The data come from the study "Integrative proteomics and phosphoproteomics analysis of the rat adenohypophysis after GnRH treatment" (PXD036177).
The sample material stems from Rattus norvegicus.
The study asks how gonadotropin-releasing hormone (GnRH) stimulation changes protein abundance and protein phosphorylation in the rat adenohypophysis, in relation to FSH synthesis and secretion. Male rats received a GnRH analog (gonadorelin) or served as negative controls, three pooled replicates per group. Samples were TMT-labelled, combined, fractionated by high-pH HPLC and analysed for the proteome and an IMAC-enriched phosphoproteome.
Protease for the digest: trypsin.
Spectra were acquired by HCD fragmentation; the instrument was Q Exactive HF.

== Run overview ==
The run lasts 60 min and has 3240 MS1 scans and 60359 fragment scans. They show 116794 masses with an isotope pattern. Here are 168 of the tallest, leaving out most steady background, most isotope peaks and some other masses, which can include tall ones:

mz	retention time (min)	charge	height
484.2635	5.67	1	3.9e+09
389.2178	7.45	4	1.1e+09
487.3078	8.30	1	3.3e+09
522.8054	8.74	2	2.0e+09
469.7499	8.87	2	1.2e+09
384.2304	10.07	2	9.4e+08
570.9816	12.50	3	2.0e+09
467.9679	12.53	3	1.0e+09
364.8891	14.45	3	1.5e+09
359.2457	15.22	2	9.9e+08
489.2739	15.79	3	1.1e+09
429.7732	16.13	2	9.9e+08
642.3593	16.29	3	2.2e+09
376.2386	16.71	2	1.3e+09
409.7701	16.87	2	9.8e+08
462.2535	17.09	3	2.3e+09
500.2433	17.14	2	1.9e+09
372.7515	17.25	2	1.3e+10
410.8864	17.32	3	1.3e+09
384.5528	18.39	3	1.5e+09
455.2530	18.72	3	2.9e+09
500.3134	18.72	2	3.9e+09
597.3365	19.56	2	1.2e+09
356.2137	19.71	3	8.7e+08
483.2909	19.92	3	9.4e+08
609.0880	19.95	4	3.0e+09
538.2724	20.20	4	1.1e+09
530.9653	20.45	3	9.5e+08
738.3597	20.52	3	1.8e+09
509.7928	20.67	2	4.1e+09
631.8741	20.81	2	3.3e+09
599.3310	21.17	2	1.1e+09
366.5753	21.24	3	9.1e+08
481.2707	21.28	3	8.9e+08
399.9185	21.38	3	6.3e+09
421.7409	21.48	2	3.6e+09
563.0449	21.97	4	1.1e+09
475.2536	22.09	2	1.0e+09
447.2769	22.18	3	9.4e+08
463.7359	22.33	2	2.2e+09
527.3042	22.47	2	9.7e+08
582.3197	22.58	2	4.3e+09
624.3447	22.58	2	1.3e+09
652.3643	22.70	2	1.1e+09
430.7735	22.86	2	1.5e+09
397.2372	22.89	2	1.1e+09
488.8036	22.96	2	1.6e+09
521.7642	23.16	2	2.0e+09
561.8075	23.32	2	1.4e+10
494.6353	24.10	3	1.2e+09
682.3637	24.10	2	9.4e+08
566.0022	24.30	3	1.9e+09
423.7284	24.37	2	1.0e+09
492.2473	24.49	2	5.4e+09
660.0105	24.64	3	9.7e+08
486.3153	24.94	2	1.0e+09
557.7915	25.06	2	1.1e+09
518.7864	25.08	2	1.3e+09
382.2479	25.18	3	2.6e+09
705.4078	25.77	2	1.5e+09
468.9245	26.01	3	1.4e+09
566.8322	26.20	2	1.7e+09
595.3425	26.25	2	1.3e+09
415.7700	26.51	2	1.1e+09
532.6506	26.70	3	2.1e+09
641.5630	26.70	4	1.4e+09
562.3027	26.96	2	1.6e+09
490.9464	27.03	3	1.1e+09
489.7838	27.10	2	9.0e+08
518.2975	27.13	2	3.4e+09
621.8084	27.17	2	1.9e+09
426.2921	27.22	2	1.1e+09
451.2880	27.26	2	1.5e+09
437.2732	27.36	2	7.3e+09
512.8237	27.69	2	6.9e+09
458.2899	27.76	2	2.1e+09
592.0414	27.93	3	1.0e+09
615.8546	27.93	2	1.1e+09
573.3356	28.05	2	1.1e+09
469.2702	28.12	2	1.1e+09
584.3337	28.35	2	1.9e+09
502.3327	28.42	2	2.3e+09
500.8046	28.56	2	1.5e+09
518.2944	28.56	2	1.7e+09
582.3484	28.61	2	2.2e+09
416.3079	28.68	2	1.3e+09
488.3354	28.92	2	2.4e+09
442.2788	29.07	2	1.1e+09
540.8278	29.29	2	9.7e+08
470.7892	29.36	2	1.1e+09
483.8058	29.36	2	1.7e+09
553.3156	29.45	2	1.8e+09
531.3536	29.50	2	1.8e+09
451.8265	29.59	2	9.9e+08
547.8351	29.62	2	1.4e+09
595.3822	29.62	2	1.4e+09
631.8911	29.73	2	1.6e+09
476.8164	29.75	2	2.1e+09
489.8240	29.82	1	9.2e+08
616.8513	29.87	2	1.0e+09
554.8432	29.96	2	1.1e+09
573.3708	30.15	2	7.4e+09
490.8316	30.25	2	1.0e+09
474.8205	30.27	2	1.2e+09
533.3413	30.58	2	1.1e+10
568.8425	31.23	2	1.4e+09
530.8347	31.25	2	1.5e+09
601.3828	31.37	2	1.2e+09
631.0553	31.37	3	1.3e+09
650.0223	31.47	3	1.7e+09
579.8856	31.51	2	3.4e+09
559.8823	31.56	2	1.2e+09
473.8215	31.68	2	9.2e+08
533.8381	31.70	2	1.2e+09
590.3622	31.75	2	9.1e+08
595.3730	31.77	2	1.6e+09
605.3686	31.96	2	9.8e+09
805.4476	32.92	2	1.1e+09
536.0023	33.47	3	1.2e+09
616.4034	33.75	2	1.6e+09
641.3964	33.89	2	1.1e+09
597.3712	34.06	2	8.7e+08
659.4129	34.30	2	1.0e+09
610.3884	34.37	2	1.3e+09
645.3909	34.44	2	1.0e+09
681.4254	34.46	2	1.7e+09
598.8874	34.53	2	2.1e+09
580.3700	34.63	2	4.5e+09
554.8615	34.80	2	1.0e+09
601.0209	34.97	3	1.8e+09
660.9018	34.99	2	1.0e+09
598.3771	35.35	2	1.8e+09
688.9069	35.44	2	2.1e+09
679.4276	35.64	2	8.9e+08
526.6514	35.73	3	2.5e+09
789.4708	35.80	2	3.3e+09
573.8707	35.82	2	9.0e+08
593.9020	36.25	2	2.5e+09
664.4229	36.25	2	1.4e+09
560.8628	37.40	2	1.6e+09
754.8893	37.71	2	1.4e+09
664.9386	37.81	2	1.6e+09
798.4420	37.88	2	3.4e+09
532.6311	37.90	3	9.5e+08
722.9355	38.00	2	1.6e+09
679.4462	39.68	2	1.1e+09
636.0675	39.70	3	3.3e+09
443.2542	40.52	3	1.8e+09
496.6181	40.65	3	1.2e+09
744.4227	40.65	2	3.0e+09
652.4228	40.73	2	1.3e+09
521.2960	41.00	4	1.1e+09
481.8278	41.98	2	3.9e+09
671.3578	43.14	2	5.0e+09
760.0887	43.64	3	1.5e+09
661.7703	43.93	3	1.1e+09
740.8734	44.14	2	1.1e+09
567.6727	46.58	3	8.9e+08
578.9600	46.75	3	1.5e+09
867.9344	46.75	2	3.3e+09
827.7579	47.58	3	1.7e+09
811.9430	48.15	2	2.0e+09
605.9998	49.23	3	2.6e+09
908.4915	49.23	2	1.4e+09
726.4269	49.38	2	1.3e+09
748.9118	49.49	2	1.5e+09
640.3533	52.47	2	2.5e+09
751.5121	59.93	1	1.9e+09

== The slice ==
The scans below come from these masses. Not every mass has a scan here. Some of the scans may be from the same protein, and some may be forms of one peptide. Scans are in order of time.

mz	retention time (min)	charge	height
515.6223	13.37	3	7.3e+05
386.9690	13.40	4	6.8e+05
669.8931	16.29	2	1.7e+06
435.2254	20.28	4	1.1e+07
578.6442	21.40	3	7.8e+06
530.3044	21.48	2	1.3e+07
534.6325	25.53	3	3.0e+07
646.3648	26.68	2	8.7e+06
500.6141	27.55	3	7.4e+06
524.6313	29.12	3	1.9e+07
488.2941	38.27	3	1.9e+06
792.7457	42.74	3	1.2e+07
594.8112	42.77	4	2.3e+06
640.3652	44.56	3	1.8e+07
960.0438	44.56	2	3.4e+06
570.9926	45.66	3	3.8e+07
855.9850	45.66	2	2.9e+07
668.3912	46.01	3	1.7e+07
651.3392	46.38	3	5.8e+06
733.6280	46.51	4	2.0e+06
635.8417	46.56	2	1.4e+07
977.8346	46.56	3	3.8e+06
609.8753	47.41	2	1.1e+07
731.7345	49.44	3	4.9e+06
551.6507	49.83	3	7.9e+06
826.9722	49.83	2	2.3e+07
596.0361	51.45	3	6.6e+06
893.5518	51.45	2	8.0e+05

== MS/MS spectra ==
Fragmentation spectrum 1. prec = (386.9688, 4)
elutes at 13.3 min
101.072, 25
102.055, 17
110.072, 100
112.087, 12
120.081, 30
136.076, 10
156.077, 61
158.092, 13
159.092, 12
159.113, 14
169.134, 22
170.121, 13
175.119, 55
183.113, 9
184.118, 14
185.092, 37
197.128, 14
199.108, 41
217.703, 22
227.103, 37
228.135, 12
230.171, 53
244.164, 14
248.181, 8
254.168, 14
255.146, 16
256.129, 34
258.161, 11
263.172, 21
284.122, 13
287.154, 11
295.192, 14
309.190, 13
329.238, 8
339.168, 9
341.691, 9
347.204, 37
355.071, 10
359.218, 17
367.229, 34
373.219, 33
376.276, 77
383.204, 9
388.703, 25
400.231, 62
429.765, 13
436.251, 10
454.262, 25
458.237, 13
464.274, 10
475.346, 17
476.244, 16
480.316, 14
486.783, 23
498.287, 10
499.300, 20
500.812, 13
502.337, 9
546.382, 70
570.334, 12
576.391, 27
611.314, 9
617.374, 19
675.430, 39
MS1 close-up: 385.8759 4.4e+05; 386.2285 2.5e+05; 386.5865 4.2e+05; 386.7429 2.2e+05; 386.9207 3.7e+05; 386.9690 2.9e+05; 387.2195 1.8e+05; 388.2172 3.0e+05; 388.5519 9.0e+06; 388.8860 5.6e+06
Interpreted peaks: 175.12 y1 +R, 347.20 y3 +AT, 476.24 y4 +E, 287.15 y5^2+ +P, 367.23 b1 +[TMT6plex]-H, 184.12 b1^2+, 480.32 b2 +L, 617.37 b3 +H, 309.19 b3^2+, 373.22 b4^2+ +Q, 429.77 b5^2+ +L, 486.78 b6^2+ +N, 158.09 y1-NH3, 458.24 y4-H2O, 101.07 immonium Q, 102.06 immonium E, 110.07 immonium H, 112.09 immonium R-NH3, 230.17 cleaved tag
Peptide call: [TMT6plex]-HLHQLNPEATR (confident)

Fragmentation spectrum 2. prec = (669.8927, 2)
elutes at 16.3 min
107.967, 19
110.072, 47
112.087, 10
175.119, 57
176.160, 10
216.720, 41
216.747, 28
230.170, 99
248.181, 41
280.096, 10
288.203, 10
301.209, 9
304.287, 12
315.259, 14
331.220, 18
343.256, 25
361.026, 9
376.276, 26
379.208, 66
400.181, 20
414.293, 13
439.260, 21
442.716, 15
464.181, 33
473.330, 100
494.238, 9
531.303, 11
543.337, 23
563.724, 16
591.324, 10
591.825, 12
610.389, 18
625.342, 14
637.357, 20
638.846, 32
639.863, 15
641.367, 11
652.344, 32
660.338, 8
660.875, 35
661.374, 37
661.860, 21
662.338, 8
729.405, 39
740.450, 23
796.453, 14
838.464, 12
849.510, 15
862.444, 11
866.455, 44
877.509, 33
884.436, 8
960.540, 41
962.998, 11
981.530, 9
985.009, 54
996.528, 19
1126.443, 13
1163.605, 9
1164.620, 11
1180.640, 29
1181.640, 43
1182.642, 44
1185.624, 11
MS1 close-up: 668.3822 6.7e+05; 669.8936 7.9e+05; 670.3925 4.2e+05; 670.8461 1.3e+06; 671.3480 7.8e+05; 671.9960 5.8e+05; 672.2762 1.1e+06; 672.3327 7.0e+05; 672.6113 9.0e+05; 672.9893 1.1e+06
Interpreted peaks: 376.28 y1 +K[TMT6plex], 473.33 y2 +P, 610.39 y3 +H, 796.45 y5 +GE, 996.53 y7 +AE, 343.26 b1 +[TMT6plex]-I, 414.29 b2 +A, 543.34 b3 +E, 729.41 b5 +GE, 866.46 b6 +H, 315.26 a1, 838.46 a6, 661.37 prec-NH3^2+, 110.07 immonium H, 230.17 cleaved tag
Peptide call: [TMT6plex]-IAEGEHPK[TMT6plex] (confident)

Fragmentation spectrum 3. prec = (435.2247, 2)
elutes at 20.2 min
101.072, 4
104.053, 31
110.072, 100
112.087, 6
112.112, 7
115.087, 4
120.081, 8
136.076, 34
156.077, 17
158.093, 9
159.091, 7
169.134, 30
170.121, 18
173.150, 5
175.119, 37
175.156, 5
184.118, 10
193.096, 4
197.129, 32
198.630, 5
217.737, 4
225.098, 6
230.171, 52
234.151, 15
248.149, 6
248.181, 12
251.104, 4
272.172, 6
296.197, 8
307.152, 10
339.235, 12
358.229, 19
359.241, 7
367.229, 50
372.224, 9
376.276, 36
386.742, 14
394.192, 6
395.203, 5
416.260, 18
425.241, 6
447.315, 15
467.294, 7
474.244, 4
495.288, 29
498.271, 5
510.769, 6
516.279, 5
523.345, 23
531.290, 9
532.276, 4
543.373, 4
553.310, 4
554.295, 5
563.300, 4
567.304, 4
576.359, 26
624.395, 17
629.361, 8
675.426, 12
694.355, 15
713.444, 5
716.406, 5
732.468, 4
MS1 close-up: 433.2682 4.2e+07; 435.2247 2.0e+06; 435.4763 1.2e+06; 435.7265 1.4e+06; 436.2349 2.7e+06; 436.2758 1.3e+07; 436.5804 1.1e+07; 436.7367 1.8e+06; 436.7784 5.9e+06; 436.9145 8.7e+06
Interpreted peaks: -
Peptide call: unidentified

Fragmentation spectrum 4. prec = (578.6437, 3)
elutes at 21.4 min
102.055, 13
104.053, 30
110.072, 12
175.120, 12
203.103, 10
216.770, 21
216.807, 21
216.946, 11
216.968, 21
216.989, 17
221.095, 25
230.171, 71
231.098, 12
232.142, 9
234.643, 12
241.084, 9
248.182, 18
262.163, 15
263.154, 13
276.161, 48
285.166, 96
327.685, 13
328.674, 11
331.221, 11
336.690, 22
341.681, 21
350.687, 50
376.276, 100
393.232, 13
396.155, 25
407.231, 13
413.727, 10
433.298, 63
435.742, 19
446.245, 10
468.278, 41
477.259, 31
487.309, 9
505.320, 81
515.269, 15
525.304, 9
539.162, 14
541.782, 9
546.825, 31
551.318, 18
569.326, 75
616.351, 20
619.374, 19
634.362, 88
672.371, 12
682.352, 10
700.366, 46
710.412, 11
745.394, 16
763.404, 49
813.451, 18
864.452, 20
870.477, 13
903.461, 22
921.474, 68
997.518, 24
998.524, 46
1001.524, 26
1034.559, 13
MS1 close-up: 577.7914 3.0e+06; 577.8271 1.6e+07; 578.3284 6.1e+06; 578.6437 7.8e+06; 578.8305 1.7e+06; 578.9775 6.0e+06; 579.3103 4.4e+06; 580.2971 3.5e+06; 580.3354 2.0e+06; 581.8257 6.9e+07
Interpreted peaks: 376.28 y1 +K[TMT6plex], 505.32 y2 +E, 634.36 y3 +E, 763.40 y4 +E, 864.45 y5 +T, 921.47 y6 +G, 1034.56 y7 +L, 331.22 b1 +[TMT6plex]-T, 468.28 b2 +H, 234.64 b2^2+, 569.33 b3 +T, 285.17 b3^2+, 700.37 b4 +M, 350.69 b4^2+, 813.45 b5 +L, 407.23 b5^2+, 870.48 b6 +G, 435.74 b6^2+, 487.31 y2-H2O, 616.35 y3-H2O, 745.39 y4-H2O, 903.46 y6-H2O, 551.32 b3-H2O, 276.16 b3-H2O^2+, 682.35 b4-H2O, 341.68 b4-H2O^2+, 477.26 b7-H2O^2+, 541.78 b8-H2O^2+, 672.37 a4, 203.10 internal-TE-CO, 231.10 internal-TE, 102.06 immonium E, 104.05 immonium M, 110.07 immonium H, 230.17 cleaved tag
Peptide call: [TMT6plex]-THTMLGTEEEK[TMT6plex] (confident)

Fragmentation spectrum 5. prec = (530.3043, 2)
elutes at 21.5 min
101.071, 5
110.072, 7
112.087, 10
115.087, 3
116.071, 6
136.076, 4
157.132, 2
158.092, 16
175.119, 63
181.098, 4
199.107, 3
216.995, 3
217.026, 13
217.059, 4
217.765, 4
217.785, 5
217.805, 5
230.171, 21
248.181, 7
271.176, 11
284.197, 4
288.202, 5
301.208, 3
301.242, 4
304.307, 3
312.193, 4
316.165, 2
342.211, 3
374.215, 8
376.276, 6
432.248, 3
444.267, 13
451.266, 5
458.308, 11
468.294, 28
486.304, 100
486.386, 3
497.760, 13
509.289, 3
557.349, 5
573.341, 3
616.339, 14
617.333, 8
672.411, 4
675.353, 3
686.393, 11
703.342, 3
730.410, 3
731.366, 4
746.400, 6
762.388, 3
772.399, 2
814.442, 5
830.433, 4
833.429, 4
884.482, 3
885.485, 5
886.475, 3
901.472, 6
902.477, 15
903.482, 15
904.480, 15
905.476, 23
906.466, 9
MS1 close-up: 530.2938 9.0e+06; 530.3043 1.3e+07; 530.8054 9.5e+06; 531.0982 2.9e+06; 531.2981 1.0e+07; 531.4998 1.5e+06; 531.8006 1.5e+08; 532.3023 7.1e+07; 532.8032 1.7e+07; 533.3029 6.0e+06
Interpreted peaks: 175.12 y1 +R, 374.22 y3 +QA, 616.34 y5 +IE, 731.37 y6 +D, 444.27 b2 +[TMT6plex]-VD, 557.35 b3 +I, 686.39 b4 +E, 814.44 b5 +Q, 885.49 b6 +A, 158.09 y1-NH3, 301.24 a1, 101.07 immonium Q, 112.09 immonium R-NH3, 230.17 cleaved tag
Peptide call: [TMT6plex]-VDIEQAR (confident)

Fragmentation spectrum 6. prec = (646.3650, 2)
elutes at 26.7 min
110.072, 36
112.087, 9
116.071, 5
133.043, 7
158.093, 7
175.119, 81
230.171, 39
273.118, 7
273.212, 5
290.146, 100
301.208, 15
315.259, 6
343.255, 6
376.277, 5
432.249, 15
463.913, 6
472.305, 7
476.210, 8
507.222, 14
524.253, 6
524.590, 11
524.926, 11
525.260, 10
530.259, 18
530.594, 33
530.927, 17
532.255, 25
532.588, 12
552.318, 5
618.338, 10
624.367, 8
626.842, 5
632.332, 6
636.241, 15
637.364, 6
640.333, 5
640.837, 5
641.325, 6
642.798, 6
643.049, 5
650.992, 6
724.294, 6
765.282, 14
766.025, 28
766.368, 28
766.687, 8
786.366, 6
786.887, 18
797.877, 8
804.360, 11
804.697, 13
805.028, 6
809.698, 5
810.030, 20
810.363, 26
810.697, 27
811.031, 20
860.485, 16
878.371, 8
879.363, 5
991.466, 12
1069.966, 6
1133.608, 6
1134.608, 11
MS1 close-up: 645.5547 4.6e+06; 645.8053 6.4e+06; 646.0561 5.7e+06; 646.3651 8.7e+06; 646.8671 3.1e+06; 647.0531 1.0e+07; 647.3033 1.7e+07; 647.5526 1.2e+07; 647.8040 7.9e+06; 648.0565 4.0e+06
Interpreted peaks: 175.12 y1 +R, 860.49 y8, 301.21 b1 +[TMT6plex]-A, 432.25 b2 +M, 158.09 y1-NH3, 273.21 a1, 637.36 prec-H2O^2+, 112.09 immonium R-NH3, 230.17 cleaved tag
Peptide call: [TMT6plex]-AMPATTTLTR (probable)

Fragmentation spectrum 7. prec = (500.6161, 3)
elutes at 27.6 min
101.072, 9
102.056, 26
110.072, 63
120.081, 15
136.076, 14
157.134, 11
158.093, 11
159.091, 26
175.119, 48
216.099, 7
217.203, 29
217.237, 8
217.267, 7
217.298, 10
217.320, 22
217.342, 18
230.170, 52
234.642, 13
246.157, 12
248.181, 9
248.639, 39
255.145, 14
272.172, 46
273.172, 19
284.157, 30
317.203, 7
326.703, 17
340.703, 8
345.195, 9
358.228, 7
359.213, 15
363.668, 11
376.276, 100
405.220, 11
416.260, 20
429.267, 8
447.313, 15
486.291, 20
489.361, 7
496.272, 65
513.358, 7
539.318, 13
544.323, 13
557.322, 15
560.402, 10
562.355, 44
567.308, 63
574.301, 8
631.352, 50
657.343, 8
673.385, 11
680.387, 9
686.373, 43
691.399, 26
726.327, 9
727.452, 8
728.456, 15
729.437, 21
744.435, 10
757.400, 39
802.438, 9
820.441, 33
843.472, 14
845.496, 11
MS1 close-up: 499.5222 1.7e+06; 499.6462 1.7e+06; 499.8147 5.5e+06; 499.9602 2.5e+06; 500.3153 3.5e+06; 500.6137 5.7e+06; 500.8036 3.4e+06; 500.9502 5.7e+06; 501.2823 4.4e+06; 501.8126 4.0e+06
Interpreted peaks: 376.28 y1 +K[TMT6plex], 562.36 y2 +W, 691.40 y3 +E, 820.44 y4 +E, 359.21 b1 +[TMT6plex]-E, 496.27 b2 +H, 248.64 b2^2+, 567.31 b3 +A, 284.16 b3^2+, 680.39 b4 +I, 340.70 b4^2+, 405.22 b5^2+ +E, 273.17 y2-NH3^2+, 673.39 y3-H2O, 539.32 a3, 102.06 immonium E, 110.07 immonium H, 159.09 immonium W, 230.17 cleaved tag
Peptide call: [TMT6plex]-EHAIEEWK[TMT6plex] (confident)

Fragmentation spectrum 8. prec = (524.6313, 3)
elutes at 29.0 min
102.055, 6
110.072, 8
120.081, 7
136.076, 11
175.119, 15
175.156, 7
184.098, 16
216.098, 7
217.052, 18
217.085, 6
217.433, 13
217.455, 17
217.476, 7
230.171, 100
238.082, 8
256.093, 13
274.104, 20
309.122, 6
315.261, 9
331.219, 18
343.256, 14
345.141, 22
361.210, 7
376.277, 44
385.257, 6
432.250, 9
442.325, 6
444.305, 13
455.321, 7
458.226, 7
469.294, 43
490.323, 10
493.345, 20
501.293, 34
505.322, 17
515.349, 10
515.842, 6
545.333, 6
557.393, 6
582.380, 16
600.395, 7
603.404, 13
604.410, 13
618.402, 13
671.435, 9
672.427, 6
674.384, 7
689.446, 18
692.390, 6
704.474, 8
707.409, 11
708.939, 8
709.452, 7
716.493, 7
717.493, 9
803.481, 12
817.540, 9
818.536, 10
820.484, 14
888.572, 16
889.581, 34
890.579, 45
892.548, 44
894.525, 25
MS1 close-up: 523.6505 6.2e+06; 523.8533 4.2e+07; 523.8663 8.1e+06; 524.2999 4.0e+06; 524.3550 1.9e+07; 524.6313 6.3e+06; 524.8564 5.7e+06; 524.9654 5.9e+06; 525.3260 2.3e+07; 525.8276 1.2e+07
Interpreted peaks: 175.12 y1 +R, 501.29 y6^2+, 217.09 b2 +[Acetyl]-SS, 274.10 b3 +G, 345.14 b4 +A, 458.23 b5 +L, 469.29 y6-CH4SO^2+, 256.09 b3-H2O, 102.06 a1, 230.17 cleaved tag
Peptide call: [Acetyl]-SSGALLPK[TMT6plex]PQM[Oxidation]R (likely)

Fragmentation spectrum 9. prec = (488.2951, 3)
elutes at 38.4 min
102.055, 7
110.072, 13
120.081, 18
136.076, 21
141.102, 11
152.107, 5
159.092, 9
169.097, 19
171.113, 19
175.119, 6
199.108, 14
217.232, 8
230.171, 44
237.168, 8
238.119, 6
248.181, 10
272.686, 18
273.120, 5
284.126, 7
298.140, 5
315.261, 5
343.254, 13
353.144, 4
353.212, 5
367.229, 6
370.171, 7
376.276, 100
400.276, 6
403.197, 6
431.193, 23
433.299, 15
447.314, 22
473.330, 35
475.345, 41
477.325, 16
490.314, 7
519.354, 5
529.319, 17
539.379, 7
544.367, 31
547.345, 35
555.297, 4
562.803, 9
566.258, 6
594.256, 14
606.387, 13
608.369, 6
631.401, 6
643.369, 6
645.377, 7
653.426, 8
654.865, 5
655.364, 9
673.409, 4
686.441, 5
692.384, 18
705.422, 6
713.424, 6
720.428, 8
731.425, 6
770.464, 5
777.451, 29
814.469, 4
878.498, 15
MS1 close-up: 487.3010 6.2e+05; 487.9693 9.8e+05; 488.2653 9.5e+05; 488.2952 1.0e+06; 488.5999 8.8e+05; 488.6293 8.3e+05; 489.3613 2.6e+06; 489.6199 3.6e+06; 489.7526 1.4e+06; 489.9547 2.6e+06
Interpreted peaks: 376.28 y1 +K[TMT6plex], 447.31 y2 +A, 544.37 y3 +P, 272.69 y3^2+, 631.40 y4 +S, 343.25 b1 +[TMT6plex]-I, 400.28 b2 +G, 547.35 b3 +F, 731.43 b5 +PS, 713.42 b5-H2O, 814.47 b6-H2O, 315.26 a1, 519.35 a3, 120.08 immonium F, 230.17 cleaved tag
Peptide call: [TMT6plex]-IGFPSTSPAK[TMT6plex] (confident)

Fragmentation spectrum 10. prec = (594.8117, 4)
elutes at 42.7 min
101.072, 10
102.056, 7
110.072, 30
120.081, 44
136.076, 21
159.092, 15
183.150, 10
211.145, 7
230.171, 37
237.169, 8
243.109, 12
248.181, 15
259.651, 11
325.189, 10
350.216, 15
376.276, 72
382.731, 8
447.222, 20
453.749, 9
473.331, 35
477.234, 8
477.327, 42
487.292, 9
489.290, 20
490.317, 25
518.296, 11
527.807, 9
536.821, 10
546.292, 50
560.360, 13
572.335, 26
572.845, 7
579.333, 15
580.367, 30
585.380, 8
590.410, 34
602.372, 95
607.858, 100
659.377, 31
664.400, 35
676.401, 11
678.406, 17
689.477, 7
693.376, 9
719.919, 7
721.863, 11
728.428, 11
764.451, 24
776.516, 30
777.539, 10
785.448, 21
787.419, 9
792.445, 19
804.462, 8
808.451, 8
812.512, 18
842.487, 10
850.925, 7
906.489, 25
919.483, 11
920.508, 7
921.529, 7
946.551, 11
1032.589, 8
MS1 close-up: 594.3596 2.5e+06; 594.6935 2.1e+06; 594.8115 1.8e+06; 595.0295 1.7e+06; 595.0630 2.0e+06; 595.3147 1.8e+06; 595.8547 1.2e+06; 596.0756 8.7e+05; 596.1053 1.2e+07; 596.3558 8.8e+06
Interpreted peaks: 376.28 y1 +K[TMT6plex], 490.32 y2 +N, 676.40 y3 +W, 804.46 y4 +Q, 919.48 y5 +D, 721.86 y10^2+, 447.22 b2 +[TMT6plex]-GC[Carbamidomethyl], 546.29 b3 +V, 659.38 b4 +I, 850.93 b13^2+, 787.42 y4-NH3, 518.30 a3, 101.07 immonium Q, 110.07 immonium H, 120.08 immonium F, 159.09 immonium W, 230.17 cleaved tag
Peptide call: [TMT6plex]-GC[Carbamidomethyl]VIFQGTDHIDQWNK[TMT6plex] (confident)
Probable co-eluting peptide: [TMT6plex]-VYSVNNVSVITK[TMT6plex], charge 3, m/z 594.36; its peaks: 477.33 y2, 579.33 b3, 590.41 y3, 678.41 b4, 689.48 y4, 792.45 b5, 906.49 b6

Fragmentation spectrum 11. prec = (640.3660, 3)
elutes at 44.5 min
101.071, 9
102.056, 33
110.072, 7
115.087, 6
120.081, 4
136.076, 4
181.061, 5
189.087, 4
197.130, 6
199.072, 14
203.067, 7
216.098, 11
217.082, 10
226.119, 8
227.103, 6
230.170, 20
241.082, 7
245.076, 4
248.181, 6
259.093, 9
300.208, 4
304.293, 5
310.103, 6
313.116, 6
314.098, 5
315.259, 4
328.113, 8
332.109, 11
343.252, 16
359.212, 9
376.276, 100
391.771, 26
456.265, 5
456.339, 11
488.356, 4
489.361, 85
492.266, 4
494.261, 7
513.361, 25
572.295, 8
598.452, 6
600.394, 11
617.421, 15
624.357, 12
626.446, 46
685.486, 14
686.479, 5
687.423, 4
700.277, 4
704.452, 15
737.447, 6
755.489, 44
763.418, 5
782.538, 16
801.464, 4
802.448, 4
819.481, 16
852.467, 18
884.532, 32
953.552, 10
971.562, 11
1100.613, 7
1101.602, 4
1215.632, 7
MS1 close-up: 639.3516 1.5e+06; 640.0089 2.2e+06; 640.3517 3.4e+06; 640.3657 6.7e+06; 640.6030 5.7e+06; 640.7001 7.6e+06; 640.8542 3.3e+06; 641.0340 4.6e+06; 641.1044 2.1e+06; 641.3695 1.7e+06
Interpreted peaks: 376.28 y1 +K[TMT6plex], 489.36 y2 +L, 617.42 y3 +Q, 704.45 y4 +S, 819.48 y5 +D, 343.25 b1 +[TMT6plex]-I, 456.34 b2 +I, 513.36 b3 +G, 626.45 b4 +I, 755.49 b5 +E, 884.53 b6 +E, 971.56 b7 +S, 1100.61 b8 +E, 1215.63 b9 +D, 600.39 y3-NH3, 687.42 y4-NH3, 801.46 y5-H2O, 802.45 y5-NH3, 953.55 b7-H2O, 315.26 a1, 598.45 a4, 189.09 internal-ES-CO, 199.07 internal-ES-H2O, 203.07 internal-DS, 216.10 internal-SQ, 217.08 internal-ES, 241.08 internal-EE-H2O, 245.08 internal-ED, 259.09 internal-EE, 314.10 internal-SED-H2O, 332.11 internal-SED, 101.07 immonium Q, 102.06 immonium E, 230.17 cleaved tag
Peptide call: [TMT6plex]-IIGIEESEDSQLK[TMT6plex] (possible) or [TMT6plex]-ILGIEESEDSQLK[TMT6plex] (possible)
Probable co-eluting peptide: [TMT6plex]-EPPALDPESQEEPQPPVLK[TMT6plex], charge 4, m/z 640.35; its peaks: 456.27 b2, 624.36 b4, 685.49 y4, 782.54 y5, 852.47 b6

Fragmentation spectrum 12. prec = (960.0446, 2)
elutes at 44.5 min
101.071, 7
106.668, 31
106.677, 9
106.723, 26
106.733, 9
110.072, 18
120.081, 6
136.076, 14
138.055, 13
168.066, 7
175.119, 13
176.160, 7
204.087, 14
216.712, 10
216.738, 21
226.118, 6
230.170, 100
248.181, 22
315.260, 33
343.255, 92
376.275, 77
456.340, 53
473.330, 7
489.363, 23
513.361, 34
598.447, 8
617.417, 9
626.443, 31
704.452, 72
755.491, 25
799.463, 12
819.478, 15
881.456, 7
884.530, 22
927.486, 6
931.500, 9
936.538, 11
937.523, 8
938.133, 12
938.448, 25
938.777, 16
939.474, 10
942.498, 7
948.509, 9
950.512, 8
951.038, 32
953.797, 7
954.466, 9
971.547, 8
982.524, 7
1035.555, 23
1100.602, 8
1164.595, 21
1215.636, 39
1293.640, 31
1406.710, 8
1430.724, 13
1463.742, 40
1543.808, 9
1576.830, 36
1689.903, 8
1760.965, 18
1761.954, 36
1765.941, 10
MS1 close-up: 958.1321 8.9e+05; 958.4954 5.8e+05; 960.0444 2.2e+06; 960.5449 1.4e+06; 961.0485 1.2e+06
Interpreted peaks: 376.28 y1 +K[TMT6plex], 489.36 y2 +L, 617.42 y3 +Q, 704.45 y4 +S, 819.48 y5 +D, 1035.56 y7 +SE, 1164.60 y8 +E, 1293.64 y9 +E, 1406.71 y10 +I, 1463.74 y11 +G, 1576.83 y12 +I, 343.26 b1 +[TMT6plex]-I, 456.34 b2 +I, 513.36 b3 +G, 626.44 b4 +I, 755.49 b5 +E, 884.53 b6 +E, 1100.60 b8 +SE, 1215.64 b9 +D, 1430.72 b11 +SQ, 1543.81 b12 +L, 931.50 y6-NH3, 315.26 a1, 598.45 a4, 951.04 prec-H2O^2+, 101.07 immonium Q, 230.17 cleaved tag
Peptide call: [TMT6plex]-IIGIEESEDSQLK[TMT6plex] (possible) or [TMT6plex]-ILGIEESEDSQLK[TMT6plex] (possible)

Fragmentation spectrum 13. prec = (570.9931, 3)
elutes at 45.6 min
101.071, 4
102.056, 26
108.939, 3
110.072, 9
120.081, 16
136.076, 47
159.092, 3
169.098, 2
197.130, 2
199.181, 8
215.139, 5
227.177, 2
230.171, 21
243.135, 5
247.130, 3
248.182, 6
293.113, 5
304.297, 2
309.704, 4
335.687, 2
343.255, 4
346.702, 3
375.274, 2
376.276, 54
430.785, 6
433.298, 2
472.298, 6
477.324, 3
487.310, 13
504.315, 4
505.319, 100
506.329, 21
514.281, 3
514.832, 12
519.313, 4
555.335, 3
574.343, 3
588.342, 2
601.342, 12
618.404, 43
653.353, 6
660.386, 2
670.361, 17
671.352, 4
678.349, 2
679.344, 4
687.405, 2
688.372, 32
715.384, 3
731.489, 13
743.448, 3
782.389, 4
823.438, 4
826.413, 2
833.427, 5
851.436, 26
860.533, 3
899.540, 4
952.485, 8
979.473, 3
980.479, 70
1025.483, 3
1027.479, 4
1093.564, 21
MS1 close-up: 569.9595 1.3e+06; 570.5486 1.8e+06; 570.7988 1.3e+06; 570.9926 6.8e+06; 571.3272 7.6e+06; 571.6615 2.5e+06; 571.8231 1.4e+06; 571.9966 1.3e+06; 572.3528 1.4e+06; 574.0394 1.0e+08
Interpreted peaks: 376.28 y1 +K[TMT6plex], 505.32 y2 +E, 618.40 y3 +I, 309.70 y3^2+, 731.49 y4 +L, 860.53 y5 +E, 343.26 b1 +[TMT6plex]-L, 472.30 b2 +E, 601.34 b3 +E, 688.37 b4 +S, 851.44 b5 +Y, 980.48 b6 +E, 1093.56 b7 +L, 487.31 y2-H2O, 670.36 b4-H2O, 833.43 b5-H2O, 823.44 a5, 952.49 a6, 199.18 internal-LI-CO, 215.14 internal-EL-CO, 227.18 internal-LI, 243.14 internal-EL, 293.11 internal-YE, 102.06 immonium E, 136.08 immonium Y, 230.17 cleaved tag
Peptide call: [TMT6plex]-LEESYELIEK[TMT6plex] (confident)

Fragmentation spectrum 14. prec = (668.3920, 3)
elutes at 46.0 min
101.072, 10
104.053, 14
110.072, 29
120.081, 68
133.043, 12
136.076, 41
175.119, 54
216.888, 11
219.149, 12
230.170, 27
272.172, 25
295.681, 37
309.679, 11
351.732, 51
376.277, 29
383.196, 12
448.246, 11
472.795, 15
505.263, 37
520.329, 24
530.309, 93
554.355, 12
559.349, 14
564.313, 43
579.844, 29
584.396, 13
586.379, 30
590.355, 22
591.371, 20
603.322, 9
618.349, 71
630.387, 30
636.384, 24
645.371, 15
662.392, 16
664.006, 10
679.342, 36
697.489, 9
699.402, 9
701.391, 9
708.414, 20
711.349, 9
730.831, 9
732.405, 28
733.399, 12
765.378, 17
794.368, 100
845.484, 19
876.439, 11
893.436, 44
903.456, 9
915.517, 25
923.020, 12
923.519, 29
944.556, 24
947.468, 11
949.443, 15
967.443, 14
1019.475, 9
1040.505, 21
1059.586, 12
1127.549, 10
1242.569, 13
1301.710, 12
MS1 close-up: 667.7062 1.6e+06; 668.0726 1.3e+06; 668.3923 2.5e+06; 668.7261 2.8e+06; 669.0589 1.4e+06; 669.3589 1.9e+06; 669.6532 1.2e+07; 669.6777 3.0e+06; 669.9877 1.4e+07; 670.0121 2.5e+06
Interpreted peaks: 175.12 y1 +R, 645.37 y6, 732.41 y7 +S, 845.48 y8 +L, 944.56 y9 +V, 1059.59 y10 +D, 1301.71 y12 +IE, 351.73 b2^2+ +[TMT6plex]-K[TMT6plex]D, 472.80 b4^2+ +IE, 530.31 b5^2+ +D, 579.84 b6^2+ +V, 636.38 b7^2+ +L, 708.41 b9^2+ +SG, 699.40 b9-H2O^2+, 662.39 prec-H2O^3+, 101.07 immonium Q, 230.17 cleaved tag
Peptide call: [TMT6plex]-K[TMT6plex]DIEDVLSGIQTAR (confident)
Probable co-eluting peptide: [TMT6plex]-VVMALGDYMGASC[Carbamidomethyl]HAC[Carbamidomethyl]IGGTNVR, charge 4, m/z 667.82; its peaks: 559.35 b3, 603.32 y6, 630.39 b4, 876.44 y8, 915.52 b7

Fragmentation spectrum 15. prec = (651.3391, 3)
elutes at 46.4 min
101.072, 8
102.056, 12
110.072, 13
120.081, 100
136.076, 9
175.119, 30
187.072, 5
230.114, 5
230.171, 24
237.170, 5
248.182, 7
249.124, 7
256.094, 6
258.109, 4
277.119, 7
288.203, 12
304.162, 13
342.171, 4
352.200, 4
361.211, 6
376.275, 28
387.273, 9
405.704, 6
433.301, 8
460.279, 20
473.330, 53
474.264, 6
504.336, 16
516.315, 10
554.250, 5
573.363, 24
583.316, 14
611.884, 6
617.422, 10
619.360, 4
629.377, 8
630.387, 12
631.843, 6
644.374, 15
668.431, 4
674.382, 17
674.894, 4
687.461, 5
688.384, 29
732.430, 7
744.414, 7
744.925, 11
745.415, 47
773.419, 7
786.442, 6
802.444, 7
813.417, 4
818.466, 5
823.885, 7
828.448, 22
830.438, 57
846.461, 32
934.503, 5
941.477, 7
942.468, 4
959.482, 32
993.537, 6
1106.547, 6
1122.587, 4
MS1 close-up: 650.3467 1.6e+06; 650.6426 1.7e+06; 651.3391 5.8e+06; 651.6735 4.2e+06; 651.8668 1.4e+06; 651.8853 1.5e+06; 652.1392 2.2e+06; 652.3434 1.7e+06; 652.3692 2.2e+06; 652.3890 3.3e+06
Interpreted peaks: 175.12 y1 +R, 288.20 y2 +I, 387.27 y3 +V, 516.32 y4 +E, 644.37 y5 +Q, 773.42 y6 +E, 830.44 y7 +G, 959.48 y8 +E, 1106.55 y9 +F, 361.21 b1 +[TMT6plex]-M, 460.28 b2 +V, 573.36 b3 +L, 630.39 b4 +G, 745.42 b5 +D, 846.46 b6 +T, 993.54 b7 +F, 813.42 y7-NH3, 941.48 y8-H2O, 828.45 b6-H2O, 818.47 a6, 187.07 internal-EG, 230.11 internal-EQ-CO, 249.12 internal-TF, 258.11 internal-EQ, 277.12 internal-FE, 101.07 immonium Q, 102.06 immonium E, 120.08 immonium F, 230.17 cleaved tag
Peptide call: [TMT6plex]-MVLGDTFEGEQEVIR (confident)

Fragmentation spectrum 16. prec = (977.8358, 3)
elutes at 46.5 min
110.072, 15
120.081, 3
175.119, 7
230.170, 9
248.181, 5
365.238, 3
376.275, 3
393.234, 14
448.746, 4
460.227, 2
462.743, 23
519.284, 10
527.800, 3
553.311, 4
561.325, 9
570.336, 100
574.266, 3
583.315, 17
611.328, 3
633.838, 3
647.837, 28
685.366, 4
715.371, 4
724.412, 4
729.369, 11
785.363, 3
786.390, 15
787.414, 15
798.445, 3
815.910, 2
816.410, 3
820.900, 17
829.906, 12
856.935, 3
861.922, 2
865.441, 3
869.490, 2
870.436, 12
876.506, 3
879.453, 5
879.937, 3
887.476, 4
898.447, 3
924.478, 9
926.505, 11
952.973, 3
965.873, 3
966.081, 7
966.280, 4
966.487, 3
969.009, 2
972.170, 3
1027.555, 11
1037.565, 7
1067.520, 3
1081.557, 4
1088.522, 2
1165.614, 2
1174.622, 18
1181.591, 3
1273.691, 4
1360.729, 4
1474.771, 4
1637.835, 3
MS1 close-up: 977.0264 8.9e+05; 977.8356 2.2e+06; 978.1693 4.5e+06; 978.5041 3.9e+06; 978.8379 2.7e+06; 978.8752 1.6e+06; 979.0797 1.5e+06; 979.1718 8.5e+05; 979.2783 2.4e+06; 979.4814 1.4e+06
Interpreted peaks: 175.12 y1 +R, 570.34 y5, 685.37 y6 +D, 798.45 y7 +L, 869.49 y8 +A, 926.51 y9 +G, 1027.56 y10 +T, 1174.62 y11 +F, 1273.69 y12 +V, 1360.73 y13 +S, 1474.77 y14 +N, 1637.84 y15 +Y, 393.23 b1 +[TMT6plex]-Y, 561.33 b3 +PA, 787.41 b5 +PE, 924.48 b6 +H, 462.74 b6^2+, 1037.57 b7 +L, 519.28 b7^2+, 1165.61 b8 +Q, 583.32 b8^2+, 647.84 b9^2+ +E, 729.37 b10^2+ +Y, 786.39 b11^2+ +N, 829.91 b12^2+ +S, 952.97 b14^2+ +VF, 1067.52 b17^2+ +TGA, 1181.59 b19^2+ +LD, 553.31 y5-NH3, 820.90 b12-H2O^2+, 870.44 b13-H2O^2+, 365.24 a1, 110.07 immonium H, 120.08 immonium F, 230.17 cleaved tag
Peptide call: [TMT6plex]-YPAPEHLQEYNSVFTGALDPGLQR (confident)

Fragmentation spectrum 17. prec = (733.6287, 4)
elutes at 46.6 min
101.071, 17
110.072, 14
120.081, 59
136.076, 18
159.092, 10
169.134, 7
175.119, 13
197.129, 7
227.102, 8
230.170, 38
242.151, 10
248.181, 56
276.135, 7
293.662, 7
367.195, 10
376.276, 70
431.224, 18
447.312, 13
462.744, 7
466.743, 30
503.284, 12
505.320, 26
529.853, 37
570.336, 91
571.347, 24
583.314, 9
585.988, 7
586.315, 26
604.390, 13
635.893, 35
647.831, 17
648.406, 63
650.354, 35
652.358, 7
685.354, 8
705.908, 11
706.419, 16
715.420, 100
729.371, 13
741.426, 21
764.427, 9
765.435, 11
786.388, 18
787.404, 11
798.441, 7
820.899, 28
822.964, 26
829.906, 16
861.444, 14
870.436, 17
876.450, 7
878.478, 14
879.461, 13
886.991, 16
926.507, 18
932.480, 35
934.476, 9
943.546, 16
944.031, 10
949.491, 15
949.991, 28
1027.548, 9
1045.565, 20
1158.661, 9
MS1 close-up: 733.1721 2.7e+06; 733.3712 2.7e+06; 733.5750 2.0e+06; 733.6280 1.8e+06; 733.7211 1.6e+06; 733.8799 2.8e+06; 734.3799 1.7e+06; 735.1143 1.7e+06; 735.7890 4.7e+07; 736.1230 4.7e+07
Same neutral mass as scan 16, in a different charge state and at about the same time. The peaks in common include that scan's b11^2+, b12^2+, y1, y5, y6, y7, y9 and y10.
Interpreted peaks: 175.12 y1 +R, 570.34 y5, 685.35 y6 +D, 798.44 y7 +L, 926.51 y9 +GA, 1027.55 y10 +T, 787.40 b5, 462.74 b6^2+ +H, 583.31 b8^2+ +LQ, 647.83 b9^2+ +E, 729.37 b10^2+ +Y, 786.39 b11^2+ +N, 829.91 b12^2+ +S, 820.90 b12-H2O^2+, 870.44 b13-H2O^2+, 242.15 internal-GAL, 101.07 immonium Q, 110.07 immonium H, 120.08 immonium F, 136.08 immonium Y, 230.17 cleaved tag
Peptide call: [TMT6plex]-YPAPEHLQEYNSVFTGALDPGLQR (confident)

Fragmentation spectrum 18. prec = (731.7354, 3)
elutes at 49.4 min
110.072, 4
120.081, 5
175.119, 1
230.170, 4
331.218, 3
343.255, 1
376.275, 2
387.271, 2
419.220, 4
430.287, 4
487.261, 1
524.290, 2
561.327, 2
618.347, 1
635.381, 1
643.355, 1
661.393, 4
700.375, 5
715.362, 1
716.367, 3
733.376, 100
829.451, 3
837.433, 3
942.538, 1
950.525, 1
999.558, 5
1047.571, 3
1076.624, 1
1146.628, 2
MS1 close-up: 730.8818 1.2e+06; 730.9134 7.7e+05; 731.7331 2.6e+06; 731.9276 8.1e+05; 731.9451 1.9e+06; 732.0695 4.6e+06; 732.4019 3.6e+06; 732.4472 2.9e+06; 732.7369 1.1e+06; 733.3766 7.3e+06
Interpreted peaks: 175.12 y1 +R, 487.26 y4 +PNT, 643.36 y6 +GV, 700.38 y7 +G, 837.43 y8 +H, 419.22 y8^2+, 950.53 y9 +L, 1047.57 y10 +P, 524.29 y10^2+, 716.37 b4, 829.45 b5 +L, 942.54 b6 +L, 999.56 b7 +G, 1146.63 b8 +F, 331.22 a1, 110.07 immonium H, 120.08 immonium F, 230.17 cleaved tag
Peptide call: [TMT6plex]-ELEDLLGFPLHGGVPNTR (confident)

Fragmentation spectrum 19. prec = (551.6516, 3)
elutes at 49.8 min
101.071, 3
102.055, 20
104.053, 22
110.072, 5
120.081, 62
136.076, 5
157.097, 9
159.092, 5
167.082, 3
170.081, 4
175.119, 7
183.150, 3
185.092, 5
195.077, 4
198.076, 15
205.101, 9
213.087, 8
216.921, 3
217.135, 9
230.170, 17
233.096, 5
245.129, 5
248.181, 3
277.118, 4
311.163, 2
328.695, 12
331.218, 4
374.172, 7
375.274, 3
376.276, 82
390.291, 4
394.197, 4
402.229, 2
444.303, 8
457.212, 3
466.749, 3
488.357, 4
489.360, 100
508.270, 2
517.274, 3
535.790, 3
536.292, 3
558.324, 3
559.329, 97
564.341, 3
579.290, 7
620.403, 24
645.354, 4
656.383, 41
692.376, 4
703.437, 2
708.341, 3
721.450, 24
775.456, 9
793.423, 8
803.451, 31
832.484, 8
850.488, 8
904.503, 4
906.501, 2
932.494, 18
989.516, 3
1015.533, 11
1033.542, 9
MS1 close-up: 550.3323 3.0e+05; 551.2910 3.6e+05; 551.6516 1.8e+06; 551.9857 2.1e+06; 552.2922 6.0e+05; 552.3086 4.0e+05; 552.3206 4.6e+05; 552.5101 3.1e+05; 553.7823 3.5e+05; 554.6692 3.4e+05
Interpreted peaks: 376.28 y1 +K[TMT6plex], 489.36 y2 +L, 620.40 y3 +M, 721.45 y4 +T, 850.49 y5 +E, 331.22 b1 +[TMT6plex]-T, 444.30 b2 +L, 559.33 b3 +D, 656.38 b4 +P, 803.45 b5 +F, 932.49 b6 +E, 1033.54 b7 +T, 703.44 y4-H2O, 832.48 y5-H2O, 1015.53 b7-H2O, 775.46 a5, 904.50 a6, 185.09 internal-DP-CO, 205.10 internal-TM-CO, 213.09 internal-DP, 217.14 internal-PF-CO, 233.10 internal-TM, 245.13 internal-PF, 277.12 internal-FE, 374.17 internal-PFE, 102.06 immonium E, 104.05 immonium M, 120.08 immonium F, 230.17 cleaved tag
Peptide call: [TMT6plex]-TLDPFETMLK[TMT6plex] (confident)

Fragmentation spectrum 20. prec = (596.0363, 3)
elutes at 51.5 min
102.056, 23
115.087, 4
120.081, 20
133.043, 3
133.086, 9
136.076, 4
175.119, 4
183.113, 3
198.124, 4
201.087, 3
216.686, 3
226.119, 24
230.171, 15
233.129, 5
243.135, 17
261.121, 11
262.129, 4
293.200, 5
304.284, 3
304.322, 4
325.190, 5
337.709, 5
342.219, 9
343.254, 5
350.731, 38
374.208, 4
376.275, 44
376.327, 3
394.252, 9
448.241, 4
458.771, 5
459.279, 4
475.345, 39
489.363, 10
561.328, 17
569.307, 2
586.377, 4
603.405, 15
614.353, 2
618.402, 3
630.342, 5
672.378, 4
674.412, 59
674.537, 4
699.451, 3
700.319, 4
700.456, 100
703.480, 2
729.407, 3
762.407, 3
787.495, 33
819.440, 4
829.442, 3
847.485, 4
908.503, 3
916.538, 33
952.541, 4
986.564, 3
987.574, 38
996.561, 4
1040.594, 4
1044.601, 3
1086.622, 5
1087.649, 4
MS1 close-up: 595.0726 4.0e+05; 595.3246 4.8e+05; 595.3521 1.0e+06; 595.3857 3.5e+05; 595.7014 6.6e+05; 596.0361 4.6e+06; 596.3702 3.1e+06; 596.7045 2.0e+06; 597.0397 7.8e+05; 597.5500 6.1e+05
Interpreted peaks: 376.28 y1 +K[TMT6plex], 475.35 y2 +V, 603.41 y3 +Q, 700.46 y4 +P, 350.73 y4^2+, 448.24 b2 +[TMT6plex]-MS, 561.33 b3 +L, 674.41 b4 +I, 787.50 b5 +L, 916.54 b6 +E, 987.57 b7 +A, 586.38 y3-NH3, 342.22 y4-NH3^2+, 198.12 internal-PQ-CO, 201.09 internal-EA, 226.12 internal-PQ, 243.14 internal-LE, 325.19 internal-VPQ, 102.06 immonium E, 230.17 cleaved tag
Peptide call: [TMT6plex]-MSLILEAVPQVK[TMT6plex] (confident)

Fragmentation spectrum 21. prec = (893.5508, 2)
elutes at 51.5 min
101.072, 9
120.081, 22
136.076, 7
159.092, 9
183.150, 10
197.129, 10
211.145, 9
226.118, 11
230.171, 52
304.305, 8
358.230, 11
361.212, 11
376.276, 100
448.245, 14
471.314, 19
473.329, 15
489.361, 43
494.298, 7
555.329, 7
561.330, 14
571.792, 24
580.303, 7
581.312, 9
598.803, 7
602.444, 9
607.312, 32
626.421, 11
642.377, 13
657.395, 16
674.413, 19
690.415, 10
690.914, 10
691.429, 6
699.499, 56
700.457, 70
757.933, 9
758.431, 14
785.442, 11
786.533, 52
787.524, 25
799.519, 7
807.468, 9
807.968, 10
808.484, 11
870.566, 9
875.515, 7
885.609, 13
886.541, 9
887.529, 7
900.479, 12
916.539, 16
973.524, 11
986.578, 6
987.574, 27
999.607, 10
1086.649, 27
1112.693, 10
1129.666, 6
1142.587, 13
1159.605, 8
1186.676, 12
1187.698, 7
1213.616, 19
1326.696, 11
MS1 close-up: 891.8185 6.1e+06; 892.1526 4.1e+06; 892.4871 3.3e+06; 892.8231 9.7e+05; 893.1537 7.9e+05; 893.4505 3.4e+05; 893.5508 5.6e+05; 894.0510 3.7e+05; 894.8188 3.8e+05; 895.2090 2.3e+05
Same neutral mass as scan 20, at another charge and at about the same time. Recurring here: that scan's b2, b3, b4, b6, b7, y1 and y4.
Interpreted peaks: 376.28 y1 +K[TMT6plex], 700.46 y4 +PQV, 799.52 y5 +V, 870.57 y6 +A, 999.61 y7 +E, 1112.69 y8 +L, 361.21 b1 +[TMT6plex]-M, 448.25 b2 +S, 561.33 b3 +L, 674.41 b4 +I, 916.54 b6 +LE, 987.57 b7 +A, 1086.65 b8 +V, 101.07 immonium Q, 230.17 cleaved tag
Peptide call: [TMT6plex]-MSLILEAVPQVK[TMT6plex] (confident)

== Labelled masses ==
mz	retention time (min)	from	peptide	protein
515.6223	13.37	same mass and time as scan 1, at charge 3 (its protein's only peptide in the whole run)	[TMT6plex]-HLHQLNPEATR	Pmf1 (rests on one peptide)
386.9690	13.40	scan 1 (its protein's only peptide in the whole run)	[TMT6plex]-HLHQLNPEATR	Pmf1 (rests on one peptide)
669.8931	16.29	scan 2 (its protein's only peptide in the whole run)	[TMT6plex]-IAEGEHPK[TMT6plex]	Stt3b (rests on one peptide)
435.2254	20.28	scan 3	no label	-
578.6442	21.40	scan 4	[TMT6plex]-THTMLGTEEEK[TMT6plex]	Washc1
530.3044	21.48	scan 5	[TMT6plex]-VDIEQAR	Acad10
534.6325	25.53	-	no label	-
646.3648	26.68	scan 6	[TMT6plex]-AMPATTTLTR	Acad10
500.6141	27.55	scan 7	[TMT6plex]-EHAIEEWK[TMT6plex]	Mapk9
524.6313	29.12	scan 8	[Acetyl]-SSGALLPK[TMT6plex]PQM[Oxidation]R (uncertain)	Cox6c2, if the peptide is right
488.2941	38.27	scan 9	[TMT6plex]-IGFPSTSPAK[TMT6plex]	Clip2
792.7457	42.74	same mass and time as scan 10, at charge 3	[TMT6plex]-GC[Carbamidomethyl]VIFQGTDHIDQWNK[TMT6plex]	Mapk9
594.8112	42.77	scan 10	[TMT6plex]-GC[Carbamidomethyl]VIFQGTDHIDQWNK[TMT6plex]	Mapk9
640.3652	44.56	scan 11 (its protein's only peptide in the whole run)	[TMT6plex]-IIGIEESEDSQLK[TMT6plex] (I or L uncertain)	LINE-1 retrotransposable element ORF1 protein (Q6TXE2) (rests on one peptide)
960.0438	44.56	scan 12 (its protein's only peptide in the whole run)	[TMT6plex]-IIGIEESEDSQLK[TMT6plex] (I or L uncertain)	LINE-1 retrotransposable element ORF1 protein (Q6TXE2) (rests on one peptide)
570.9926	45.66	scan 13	[TMT6plex]-LEESYELIEK[TMT6plex]	Atp8a1
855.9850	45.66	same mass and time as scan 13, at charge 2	[TMT6plex]-LEESYELIEK[TMT6plex]	Atp8a1
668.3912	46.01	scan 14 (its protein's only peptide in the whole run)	[TMT6plex]-K[TMT6plex]DIEDVLSGIQTAR	Micu2 (rests on one peptide)
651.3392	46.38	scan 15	[TMT6plex]-MVLGDTFEGEQEVIR	Cyp20a1
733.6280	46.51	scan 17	[TMT6plex]-YPAPEHLQEYNSVFTGALDPGLQR	Washc1
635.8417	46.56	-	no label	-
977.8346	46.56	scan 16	[TMT6plex]-YPAPEHLQEYNSVFTGALDPGLQR	Washc1
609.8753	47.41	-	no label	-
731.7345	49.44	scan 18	[TMT6plex]-ELEDLLGFPLHGGVPNTR	Acad10
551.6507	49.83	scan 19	[TMT6plex]-TLDPFETMLK[TMT6plex]	Cyp20a1
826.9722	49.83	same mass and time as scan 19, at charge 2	[TMT6plex]-TLDPFETMLK[TMT6plex]	Cyp20a1
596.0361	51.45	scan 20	[TMT6plex]-MSLILEAVPQVK[TMT6plex]	Gmpr
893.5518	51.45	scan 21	[TMT6plex]-MSLILEAVPQVK[TMT6plex]	Gmpr

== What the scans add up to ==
- Scans 4, 16 and 17: 2 peptides of WASH complex subunit 1 (Washc1, B2RYF7). These scans cover residues 94-117 and 199-209 of its 475 residues.
- Scans 5, 6 and 18: 3 peptides of Acyl-CoA dehydrogenase family, member 10 (Acad10, A0ABZ3NNP8). These scans cover residues 240-257, 607-616 and 965-971 of its 1100 residues.
- Scans 7 and 10: 2 peptides of Mitogen-activated protein kinase 9 (Mapk9, P49186). These scans cover residues 221-236 and 346-353 of its 423 residues.
- Scans 15 and 19: 2 peptides of Cytochrome P450 20A1 (Cyp20a1, Q6P7D4). These scans cover residues 96-105 and 179-193 of its 462 residues.